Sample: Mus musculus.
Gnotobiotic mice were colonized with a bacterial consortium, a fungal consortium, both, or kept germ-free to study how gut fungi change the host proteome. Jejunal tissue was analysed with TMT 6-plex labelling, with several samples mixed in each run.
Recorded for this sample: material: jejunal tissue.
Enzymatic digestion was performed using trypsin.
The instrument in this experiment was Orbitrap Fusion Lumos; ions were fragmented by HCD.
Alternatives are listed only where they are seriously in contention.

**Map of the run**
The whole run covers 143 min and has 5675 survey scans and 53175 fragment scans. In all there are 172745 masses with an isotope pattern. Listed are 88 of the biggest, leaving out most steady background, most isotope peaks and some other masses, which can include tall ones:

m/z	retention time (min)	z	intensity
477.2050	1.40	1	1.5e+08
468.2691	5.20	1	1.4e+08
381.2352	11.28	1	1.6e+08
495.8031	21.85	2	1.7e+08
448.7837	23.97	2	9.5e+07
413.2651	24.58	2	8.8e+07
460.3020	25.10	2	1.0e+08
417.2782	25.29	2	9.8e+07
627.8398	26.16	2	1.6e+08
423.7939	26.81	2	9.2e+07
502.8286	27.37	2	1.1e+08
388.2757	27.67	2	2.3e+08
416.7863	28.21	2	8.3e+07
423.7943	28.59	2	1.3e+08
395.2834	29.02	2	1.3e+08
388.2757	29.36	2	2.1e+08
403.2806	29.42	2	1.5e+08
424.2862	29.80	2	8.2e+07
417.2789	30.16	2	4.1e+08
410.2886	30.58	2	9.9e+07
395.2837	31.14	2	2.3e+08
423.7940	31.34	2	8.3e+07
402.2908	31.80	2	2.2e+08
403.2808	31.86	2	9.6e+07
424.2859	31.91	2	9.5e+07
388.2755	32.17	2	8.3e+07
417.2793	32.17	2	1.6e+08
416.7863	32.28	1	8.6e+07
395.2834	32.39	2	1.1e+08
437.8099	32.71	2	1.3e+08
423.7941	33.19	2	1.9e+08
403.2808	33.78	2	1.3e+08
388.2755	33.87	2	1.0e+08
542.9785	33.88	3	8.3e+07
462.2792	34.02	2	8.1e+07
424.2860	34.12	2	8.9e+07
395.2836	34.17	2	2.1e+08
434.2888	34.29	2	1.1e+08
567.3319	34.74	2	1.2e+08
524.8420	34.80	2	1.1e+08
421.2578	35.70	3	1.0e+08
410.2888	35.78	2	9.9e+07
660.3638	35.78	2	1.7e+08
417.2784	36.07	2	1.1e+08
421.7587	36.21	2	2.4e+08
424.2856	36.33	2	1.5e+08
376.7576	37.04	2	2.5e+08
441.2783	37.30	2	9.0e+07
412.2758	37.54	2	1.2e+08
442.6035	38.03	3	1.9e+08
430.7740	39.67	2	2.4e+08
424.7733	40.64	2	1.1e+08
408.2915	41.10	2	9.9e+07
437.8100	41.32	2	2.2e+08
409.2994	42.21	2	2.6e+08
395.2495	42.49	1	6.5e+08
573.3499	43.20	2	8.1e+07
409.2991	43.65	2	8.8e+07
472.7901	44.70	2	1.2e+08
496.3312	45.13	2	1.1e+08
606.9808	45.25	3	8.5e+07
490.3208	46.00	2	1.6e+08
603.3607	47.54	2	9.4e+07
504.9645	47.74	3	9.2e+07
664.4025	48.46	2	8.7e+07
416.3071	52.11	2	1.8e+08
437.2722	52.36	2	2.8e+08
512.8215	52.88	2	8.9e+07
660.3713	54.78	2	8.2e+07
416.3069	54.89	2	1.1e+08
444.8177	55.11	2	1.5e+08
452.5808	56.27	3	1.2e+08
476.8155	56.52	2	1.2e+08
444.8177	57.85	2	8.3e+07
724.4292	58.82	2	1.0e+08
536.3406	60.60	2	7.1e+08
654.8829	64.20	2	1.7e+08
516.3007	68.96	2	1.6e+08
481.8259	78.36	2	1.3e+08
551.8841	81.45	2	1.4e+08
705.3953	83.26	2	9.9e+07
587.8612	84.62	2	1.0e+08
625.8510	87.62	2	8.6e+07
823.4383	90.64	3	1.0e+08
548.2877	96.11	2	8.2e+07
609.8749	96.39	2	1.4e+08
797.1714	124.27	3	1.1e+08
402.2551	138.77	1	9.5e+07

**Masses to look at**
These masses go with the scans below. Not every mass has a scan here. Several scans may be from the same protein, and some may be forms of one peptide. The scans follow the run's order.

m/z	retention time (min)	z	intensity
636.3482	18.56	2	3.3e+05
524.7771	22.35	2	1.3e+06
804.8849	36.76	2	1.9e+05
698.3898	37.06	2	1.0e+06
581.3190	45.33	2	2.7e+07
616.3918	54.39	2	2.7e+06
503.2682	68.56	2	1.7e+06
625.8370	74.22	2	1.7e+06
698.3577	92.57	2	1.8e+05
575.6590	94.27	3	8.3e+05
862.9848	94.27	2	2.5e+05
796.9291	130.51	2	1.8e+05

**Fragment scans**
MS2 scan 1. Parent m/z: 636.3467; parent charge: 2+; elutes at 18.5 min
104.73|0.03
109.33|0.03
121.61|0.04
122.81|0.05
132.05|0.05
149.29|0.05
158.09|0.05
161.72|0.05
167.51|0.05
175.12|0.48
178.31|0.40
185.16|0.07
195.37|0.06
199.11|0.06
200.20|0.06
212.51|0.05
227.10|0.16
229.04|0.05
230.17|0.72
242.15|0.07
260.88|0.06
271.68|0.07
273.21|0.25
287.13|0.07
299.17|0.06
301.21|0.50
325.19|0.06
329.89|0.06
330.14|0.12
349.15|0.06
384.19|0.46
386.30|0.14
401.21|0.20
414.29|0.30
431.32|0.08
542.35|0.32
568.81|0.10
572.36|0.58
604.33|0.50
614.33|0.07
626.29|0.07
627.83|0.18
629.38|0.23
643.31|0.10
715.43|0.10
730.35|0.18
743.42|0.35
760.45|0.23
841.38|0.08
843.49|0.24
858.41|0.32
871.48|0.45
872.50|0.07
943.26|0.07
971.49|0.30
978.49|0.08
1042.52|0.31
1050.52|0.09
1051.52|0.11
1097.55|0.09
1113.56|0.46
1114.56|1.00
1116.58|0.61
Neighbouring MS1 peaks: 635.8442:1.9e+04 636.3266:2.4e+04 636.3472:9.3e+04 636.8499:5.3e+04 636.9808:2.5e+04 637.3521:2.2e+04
Assignments:
175.12,y1 +R
401.21,y3 +PE
643.31,y5 +NQ
730.35,y6 +S
858.41,y7 +Q
971.49,y8 +I
301.21,b1 +(tmt)-A
414.29,b2 +I
542.35,b3 +Q
629.38,b4 +S
743.42,b5 +N
871.48,b6 +Q
158.09,y1-NH3
287.13,y2-NH3
384.19,y3-NH3
626.29,y5-NH3
841.38,y7-NH3
273.21,a1
386.30,a2
715.43,a5
843.49,a6
627.83,parent-NH3 2+
199.11,int. PE-CO
227.10,int. PE
242.15,int. IQ
330.14,int. QSN
230.17,intact tag
Match: (tmt)-AIQSNQPER
Match confidence: 99%
Source protein: DnaJ homolog subfamily B member 12 (Dnajb12, Q9QYI4)

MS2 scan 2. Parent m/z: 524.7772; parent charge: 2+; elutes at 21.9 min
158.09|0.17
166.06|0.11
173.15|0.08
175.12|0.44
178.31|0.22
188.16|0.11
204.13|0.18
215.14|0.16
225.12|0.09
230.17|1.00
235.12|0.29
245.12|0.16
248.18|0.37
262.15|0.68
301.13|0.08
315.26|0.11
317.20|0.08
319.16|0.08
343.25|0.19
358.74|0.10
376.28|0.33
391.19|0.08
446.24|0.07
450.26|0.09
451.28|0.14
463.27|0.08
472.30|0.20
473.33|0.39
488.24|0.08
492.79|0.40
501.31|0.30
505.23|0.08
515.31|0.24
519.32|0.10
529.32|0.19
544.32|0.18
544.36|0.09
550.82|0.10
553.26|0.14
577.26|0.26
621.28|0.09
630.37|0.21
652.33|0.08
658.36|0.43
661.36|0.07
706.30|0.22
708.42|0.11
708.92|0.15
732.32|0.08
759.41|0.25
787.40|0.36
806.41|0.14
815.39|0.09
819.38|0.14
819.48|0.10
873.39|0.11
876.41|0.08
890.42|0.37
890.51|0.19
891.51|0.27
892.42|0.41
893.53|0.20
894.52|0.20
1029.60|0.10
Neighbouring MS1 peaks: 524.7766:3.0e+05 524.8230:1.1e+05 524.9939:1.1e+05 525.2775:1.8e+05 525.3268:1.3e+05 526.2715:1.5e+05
Assignments:
175.12,y1 +R
262.15,y2 +S
391.19,y3 +E
577.26,y5 +GE
706.30,y6 +E
343.25,b1 +(tmt)-L
472.30,b2 +E
529.32,b3 +G
658.36,b4 +E
787.40,b5 +E
158.09,y1-NH3
245.12,y2-NH3
315.26,a1
630.37,a4
759.41,a5
230.17,intact tag
Match: (tmt)-LEGEESR
Match confidence: 99%
Source protein: Keratin, type II cytoskeletal 8 (Krt8, P11679) (or a close relative)

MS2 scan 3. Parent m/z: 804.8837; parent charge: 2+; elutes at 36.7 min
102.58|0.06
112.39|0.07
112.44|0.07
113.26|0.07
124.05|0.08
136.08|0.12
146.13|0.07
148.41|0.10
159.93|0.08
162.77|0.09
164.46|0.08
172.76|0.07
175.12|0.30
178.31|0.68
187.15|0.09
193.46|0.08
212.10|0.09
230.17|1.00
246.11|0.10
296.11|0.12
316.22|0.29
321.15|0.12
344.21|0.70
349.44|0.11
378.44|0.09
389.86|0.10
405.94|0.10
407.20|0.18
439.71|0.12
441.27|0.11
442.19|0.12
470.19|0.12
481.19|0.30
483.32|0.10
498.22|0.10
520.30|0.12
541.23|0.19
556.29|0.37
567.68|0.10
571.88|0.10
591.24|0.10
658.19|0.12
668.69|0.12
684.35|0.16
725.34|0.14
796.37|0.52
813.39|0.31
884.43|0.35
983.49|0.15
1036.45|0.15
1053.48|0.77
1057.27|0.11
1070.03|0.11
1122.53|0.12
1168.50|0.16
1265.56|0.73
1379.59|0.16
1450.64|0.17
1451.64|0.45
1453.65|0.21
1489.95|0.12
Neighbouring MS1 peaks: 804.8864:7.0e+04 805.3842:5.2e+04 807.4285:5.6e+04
Assignments:
175.12,y1 +R
498.22,y3 +C(cam)Y
725.34,y5 +VQ
796.37,y6 +A
1053.48,y8 +QE
1168.50,y9 +D
1265.56,y10 +P
344.21,b1 +(tmt)-N
441.27,b2 +P
556.29,b3 +D
684.35,b4 +Q
813.39,b5 +E
884.43,b6 +A
983.49,b7 +V
321.15,y2-NH3
481.19,y3-NH3
1036.45,y8-NH3
316.22,a1
470.19,int. PDQE
541.23,int. PDQEA
136.08,Y immonium
230.17,intact tag
Match: (tmt)-NPDQEAVQC(cam)YR
Match confidence: 99%
Source protein: Lactase/phlorizin hydrolase (Lct, F8VPT3)

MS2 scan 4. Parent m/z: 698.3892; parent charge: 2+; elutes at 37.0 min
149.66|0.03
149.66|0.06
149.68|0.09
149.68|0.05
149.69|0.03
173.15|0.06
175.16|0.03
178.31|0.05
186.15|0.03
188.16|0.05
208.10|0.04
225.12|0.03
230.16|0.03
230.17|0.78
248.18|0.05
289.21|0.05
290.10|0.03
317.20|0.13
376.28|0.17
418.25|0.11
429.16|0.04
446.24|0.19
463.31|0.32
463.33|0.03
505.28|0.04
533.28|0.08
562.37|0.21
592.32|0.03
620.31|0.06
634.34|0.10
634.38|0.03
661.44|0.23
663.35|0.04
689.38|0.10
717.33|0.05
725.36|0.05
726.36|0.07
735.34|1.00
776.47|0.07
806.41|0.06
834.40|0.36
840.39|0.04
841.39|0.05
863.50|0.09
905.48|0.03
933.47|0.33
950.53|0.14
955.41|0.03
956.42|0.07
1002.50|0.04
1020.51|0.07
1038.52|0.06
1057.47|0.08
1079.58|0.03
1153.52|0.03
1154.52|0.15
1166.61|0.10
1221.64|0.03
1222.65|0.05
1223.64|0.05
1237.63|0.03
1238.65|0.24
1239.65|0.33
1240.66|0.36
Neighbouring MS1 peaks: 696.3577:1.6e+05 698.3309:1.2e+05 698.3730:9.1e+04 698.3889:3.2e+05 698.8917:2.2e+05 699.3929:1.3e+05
Assignments:
376.28,y1 +K(tmt)
463.31,y2 +S
562.37,y3 +V
661.44,y4 +V
776.47,y5 +D
863.50,y6 +S
950.53,y7 +S
1079.58,y8 +E
317.20,b1 +(tmt)-S
446.24,b2 +E
533.28,b3 +S
620.31,b4 +S
735.34,b5 +D
834.40,b6 +V
933.47,b7 +V
1020.51,b8 +S
717.33,b5-H2O
1002.50,b8-H2O
289.21,a1
418.25,a2
505.28,a3
592.32,a4
806.41,a6
905.48,a7
689.38,parent-H2O 2+
290.10,int. SSD
230.17,intact tag
Match: (tmt)-SESSDVVSK(tmt)
Match confidence: 99%
Source protein: Keratin, type II cytoskeletal 8 (Krt8, P11679) (or a close relative)

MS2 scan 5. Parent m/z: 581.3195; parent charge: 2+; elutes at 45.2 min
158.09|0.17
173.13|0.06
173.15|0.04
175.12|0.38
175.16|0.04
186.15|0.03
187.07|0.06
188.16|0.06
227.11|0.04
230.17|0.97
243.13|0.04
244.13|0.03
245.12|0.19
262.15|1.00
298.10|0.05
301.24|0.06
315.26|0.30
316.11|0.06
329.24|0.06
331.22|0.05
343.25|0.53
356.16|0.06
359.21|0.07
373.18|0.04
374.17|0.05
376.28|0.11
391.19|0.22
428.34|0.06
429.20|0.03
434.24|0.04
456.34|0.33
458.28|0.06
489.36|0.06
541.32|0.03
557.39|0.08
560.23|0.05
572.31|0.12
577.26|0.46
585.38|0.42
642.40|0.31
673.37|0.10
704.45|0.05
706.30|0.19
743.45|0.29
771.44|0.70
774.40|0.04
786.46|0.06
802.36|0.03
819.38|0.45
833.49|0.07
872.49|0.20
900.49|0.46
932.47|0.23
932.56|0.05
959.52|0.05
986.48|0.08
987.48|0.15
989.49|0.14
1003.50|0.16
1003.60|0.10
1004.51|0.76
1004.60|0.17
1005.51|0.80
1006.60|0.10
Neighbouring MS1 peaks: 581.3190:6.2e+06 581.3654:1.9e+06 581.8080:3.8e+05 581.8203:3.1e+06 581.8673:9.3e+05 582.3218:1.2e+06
Compared with scan 2, this peptide measures about 113.08 Da heavier. Recurring here: that scan's b1, y1, y2, y3, y5 and y6. Moved by the same mass: scan 2's b2 to 585.38 (b3 here), b3 to 642.40 (b4 here), b4 to 771.44 (b5 here), b5 to 900.49 (b6 here).
Assignments:
175.12,y1 +R
262.15,y2 +S
391.19,y3 +E
577.26,y5 +GE
706.30,y6 +E
819.38,y7 +L
343.25,b1 +(tmt)-L
456.34,b2 +L
585.38,b3 +E
642.40,b4 +G
771.44,b5 +E
900.49,b6 +E
158.09,y1-NH3
245.12,y2-NH3
373.18,y3-H2O
374.17,y3-NH3
560.23,y5-NH3
802.36,y7-NH3
315.26,a1
428.34,a2
557.39,a3
743.45,a5
872.49,a6
572.31,parent-H2O 2+
187.07,int. EG
243.13,int. LE
298.10,int. EGE-H2O
316.11,int. EGE
429.20,int. LEGE
230.17,intact tag
Match: (tmt)-LLEGEESR
Match confidence: 99%
Source protein: Keratin, type II cytoskeletal 8 (Krt8, P11679) (or a close relative)

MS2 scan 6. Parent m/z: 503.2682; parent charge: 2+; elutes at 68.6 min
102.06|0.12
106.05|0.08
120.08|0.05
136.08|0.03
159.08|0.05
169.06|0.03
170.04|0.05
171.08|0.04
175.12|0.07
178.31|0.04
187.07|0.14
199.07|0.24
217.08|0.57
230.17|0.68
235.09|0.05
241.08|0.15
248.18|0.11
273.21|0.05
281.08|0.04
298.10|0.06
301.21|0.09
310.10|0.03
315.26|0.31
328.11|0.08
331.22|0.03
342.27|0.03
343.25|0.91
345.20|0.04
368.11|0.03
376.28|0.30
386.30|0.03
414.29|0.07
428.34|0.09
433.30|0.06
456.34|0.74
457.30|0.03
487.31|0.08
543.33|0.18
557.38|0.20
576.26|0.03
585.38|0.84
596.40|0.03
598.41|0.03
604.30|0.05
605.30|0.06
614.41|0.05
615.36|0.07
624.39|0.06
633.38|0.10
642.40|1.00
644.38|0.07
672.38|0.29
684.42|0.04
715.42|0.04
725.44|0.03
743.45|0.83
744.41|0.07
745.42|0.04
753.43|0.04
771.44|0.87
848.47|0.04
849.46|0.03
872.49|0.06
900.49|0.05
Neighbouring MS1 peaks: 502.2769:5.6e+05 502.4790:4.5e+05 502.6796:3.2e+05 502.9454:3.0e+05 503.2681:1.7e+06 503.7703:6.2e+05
Compared with scan 5, the neutral mass is about 156.10 Da lighter. The peaks in common include scan 5's b1, b2, b3, b4, b5 and b6. Shifted by that mass: that scan's y2 to 106.05 (y1 here), y3 to 235.09 (y2 here).
Assignments:
106.05,y1 +S
235.09,y2 +E
343.25,b1 +(tmt)-L
456.34,b2 +L
585.38,b3 +E
642.40,b4 +G
771.44,b5 +E
900.49,b6 +E
217.08,y2-H2O
624.39,b4-H2O
753.43,b5-H2O
315.26,a1
428.34,a2
557.38,a3
614.41,a4
743.45,a5
872.49,a6
159.08,int. EG-CO
169.06,int. EG-H2O
187.07,int. EG
102.06,E immonium
230.17,intact tag
Match: (tmt)-LLEGEES
Match confidence: 98%
Source protein: Keratin, type II cytoskeletal 8 (Krt8, P11679) (or a close relative)

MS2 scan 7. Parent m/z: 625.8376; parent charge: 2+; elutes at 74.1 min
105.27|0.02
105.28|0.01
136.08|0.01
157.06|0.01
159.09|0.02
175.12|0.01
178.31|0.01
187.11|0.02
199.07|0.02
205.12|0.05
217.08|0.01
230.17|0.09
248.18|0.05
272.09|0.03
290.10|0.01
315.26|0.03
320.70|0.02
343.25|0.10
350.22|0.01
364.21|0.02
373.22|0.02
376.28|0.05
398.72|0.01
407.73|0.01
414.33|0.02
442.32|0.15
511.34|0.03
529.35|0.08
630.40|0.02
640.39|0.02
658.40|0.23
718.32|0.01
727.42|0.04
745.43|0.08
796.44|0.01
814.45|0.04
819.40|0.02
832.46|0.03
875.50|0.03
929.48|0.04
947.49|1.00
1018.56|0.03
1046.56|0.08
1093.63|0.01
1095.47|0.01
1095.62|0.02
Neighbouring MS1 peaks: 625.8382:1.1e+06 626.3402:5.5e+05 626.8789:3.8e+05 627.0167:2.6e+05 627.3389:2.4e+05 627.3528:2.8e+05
Assignments:
205.12,y2 +VS
343.25,b1 +(tmt)-L
442.32,b2 +V
529.35,b3 +S
658.40,b4 +E
745.43,b5 +S
832.46,b6 +S
947.49,b7 +D
1046.56,b8 +V
187.11,y2-H2O
511.34,b3-H2O
640.39,b4-H2O
727.42,b5-H2O
814.45,b6-H2O
929.48,b7-H2O
315.26,a1
414.33,a2
630.40,a4
1018.56,a8
199.07,int. SE-H2O
217.08,int. SE
272.09,int. SSD-H2O
290.10,int. SSD
230.17,intact tag
Match: (tmt)-LVSESSDVVS
Match confidence: 99%
Source protein: Keratin, type II cytoskeletal 8 (Krt8, P11679) (or a close relative)

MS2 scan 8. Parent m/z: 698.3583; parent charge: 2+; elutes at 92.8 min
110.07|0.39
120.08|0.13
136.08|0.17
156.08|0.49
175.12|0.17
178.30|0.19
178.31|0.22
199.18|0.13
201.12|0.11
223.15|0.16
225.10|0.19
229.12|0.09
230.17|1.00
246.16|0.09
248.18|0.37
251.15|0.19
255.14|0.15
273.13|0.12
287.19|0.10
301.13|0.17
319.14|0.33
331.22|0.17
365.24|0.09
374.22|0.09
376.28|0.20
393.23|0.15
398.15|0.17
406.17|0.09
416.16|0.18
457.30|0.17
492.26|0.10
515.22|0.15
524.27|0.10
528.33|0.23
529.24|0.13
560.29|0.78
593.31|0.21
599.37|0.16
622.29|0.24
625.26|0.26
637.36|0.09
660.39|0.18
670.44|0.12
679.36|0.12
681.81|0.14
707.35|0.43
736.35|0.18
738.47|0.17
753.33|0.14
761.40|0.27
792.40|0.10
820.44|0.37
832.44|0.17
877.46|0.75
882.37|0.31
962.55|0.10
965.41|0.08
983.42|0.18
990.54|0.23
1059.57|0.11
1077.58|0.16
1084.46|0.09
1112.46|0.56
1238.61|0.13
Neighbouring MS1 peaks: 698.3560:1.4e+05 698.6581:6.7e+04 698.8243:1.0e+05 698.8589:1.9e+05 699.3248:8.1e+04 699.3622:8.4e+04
Assignments:
319.14,y2 +HY
406.17,y3 +S
287.19,b1 +(tmt)-G
374.22,b2 +S
560.29,b4 +AD
707.35,b5 +F
820.44,b6 +L
877.46,b7 +G
990.54,b8 +L
1077.58,b9 +S
301.13,y2-H2O
1059.57,b9-H2O
679.36,a5
962.55,a8
110.07,H immonium
120.08,F immonium
136.08,Y immonium
230.17,intact tag
Match: (tmt)-GSADFLGLSHY
Match confidence: 99%
Source protein: Lactase/phlorizin hydrolase (Lct, F8VPT3)

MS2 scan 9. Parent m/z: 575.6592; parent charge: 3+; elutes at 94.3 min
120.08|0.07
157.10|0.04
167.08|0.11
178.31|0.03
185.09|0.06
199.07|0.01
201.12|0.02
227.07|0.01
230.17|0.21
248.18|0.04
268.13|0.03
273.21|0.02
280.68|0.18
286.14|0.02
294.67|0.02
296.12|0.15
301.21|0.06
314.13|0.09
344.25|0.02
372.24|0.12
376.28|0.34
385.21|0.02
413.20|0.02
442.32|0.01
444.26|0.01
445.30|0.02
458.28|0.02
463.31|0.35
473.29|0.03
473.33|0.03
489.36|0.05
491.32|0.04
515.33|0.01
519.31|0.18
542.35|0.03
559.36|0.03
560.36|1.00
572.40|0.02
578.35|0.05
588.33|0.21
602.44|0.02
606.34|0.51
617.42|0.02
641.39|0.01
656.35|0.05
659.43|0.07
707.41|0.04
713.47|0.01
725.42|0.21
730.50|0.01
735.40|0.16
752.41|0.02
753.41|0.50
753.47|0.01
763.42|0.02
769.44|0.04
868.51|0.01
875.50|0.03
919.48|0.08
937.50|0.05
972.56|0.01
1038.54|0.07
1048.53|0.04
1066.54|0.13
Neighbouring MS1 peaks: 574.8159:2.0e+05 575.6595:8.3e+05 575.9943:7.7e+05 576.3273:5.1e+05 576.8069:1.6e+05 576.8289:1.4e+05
Assignments:
376.28,y1 +K(tmt)
463.31,y2 +S
560.36,y3 +P
280.68,y3 2+
659.43,y4 +V
875.50,y6 +SE
972.56,y7 +P
301.21,b1 +(tmt)-A
372.24,b2 +A
519.31,b3 +F
606.34,b4 +S
753.41,b5 +F
937.50,b7 +PS
1066.54,b8 +E
445.30,y2-H2O
542.35,y3-H2O
588.33,b4-H2O
735.40,b5-H2O
919.48,b7-H2O
1048.53,b8-H2O
273.21,a1
344.25,a2
491.32,a3
578.35,a4
725.42,a5
1038.54,a8
157.10,int. PS-CO
167.08,int. PS-H2O
185.09,int. PS
296.12,int. PSE-H2O
314.13,int. PSE
413.20,int. PSEV
120.08,F immonium
230.17,intact tag
Match: (tmt)-AAFSFPSEVPSK(tmt)
Match confidence: 99%
Source protein: Lactase/phlorizin hydrolase (Lct, F8VPT3)

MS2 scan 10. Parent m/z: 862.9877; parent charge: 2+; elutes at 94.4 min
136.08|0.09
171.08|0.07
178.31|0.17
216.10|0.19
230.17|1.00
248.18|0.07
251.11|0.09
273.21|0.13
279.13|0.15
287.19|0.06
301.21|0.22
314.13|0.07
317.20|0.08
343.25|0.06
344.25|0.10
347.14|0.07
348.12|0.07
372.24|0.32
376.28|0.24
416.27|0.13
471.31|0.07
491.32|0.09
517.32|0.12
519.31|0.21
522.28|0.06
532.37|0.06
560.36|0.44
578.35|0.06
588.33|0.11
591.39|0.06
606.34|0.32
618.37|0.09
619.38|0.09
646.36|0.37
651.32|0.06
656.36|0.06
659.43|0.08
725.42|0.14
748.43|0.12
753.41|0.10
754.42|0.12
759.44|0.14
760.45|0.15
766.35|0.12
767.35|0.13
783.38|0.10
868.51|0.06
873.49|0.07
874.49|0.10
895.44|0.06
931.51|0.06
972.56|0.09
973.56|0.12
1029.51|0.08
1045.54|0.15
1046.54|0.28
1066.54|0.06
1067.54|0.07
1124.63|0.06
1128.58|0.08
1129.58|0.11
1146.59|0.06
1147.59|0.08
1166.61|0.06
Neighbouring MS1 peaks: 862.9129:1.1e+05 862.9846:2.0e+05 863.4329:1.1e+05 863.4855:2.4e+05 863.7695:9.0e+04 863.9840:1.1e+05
Same neutral mass as scan 9, in a different charge state and at about the same time. Recurring here: scan 9's b3, b4, b5, b8, y1, y3, y4 and y7.
Assignments:
376.28,y1 +K(tmt)
560.36,y3 +PS
659.43,y4 +V
972.56,y7 +PSE
301.21,b1 +(tmt)-A
372.24,b2 +A
519.31,b3 +F
606.34,b4 +S
753.41,b5 +F
1066.54,b8 +PSE
588.33,b4-H2O
1147.59,b9-H2O
273.21,a1
344.25,a2
491.32,a3
578.35,a4
725.42,a5
314.13,int. PSE
230.17,intact tag
1067.54,b8 isotope
Match: (tmt)-AAFSFPSEVPSK(tmt)
Match confidence: 99%
Source protein: Lactase/phlorizin hydrolase (Lct, F8VPT3)

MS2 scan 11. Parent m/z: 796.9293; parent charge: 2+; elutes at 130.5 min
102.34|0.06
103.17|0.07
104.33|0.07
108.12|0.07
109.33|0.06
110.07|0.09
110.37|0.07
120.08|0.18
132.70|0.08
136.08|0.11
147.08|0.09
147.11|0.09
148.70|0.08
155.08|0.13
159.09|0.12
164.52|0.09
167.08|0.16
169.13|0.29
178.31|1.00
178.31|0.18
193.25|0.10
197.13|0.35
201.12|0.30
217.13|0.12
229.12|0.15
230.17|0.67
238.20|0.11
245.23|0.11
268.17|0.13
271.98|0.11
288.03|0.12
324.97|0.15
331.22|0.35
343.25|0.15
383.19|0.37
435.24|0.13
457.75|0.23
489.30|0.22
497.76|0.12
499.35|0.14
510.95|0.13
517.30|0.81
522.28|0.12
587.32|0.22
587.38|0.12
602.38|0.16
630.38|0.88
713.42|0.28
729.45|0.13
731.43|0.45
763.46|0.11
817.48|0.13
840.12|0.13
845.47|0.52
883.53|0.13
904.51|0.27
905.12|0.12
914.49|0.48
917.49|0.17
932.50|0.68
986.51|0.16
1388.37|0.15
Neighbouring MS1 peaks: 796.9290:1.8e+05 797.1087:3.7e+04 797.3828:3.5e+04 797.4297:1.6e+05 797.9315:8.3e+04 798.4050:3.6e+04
Assignments:
331.22,b1 +(tmt)-T
517.30,b2 +W
630.38,b3 +I
731.43,b4 +T
845.47,b5 +N
932.50,b6 +S
713.42,b4-H2O
914.49,b6-H2O
489.30,a2
602.38,a3
817.48,a5
904.51,a6
268.17,int. PVA
383.19,int. PVAD
120.08,F immonium
159.09,W immonium
230.17,intact tag
Match: (tmt)-TWITNSPVADLF
Match confidence: 99%
Source protein: Glutaryl-CoA dehydrogenase, mitochondrial (Gcdh, Q60759)

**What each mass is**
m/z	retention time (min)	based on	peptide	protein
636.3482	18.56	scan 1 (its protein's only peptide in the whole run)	(tmt)-AIQSNQPER	Dnajb12 (rests on one peptide)
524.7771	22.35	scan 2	(tmt)-LEGEESR	Krt8 (or a close relative)
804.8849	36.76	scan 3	(tmt)-NPDQEAVQC(cam)YR	Lct
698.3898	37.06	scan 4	(tmt)-SESSDVVSK(tmt)	Krt8 (or a close relative)
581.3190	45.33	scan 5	(tmt)-LLEGEESR	Krt8 (or a close relative)
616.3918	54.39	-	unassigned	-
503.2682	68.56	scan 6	(tmt)-LLEGEES	Krt8 (or a close relative)
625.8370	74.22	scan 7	(tmt)-LVSESSDVVS	Krt8 (or a close relative)
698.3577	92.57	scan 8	(tmt)-GSADFLGLSHY	Lct
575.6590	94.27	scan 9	(tmt)-AAFSFPSEVPSK(tmt)	Lct
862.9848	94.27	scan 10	(tmt)-AAFSFPSEVPSK(tmt)	Lct
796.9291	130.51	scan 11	(tmt)-TWITNSPVADLF	Gcdh

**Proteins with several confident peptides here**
- Scans 2, 4, 5, 6 and 7: 5 peptides of Keratin, type II cytoskeletal 8 (Krt8, P11679). These scans cover residues 400-407 and 480-490 of its 490 residues. 3 of the peptides could also come from a close relative.
- Scans 3, 8, 9 and 10: 3 peptides of Lactase/phlorizin hydrolase (Lct, F8VPT3). These scans cover residues 106-116, 678-688 and 871-882 of its 1931 residues.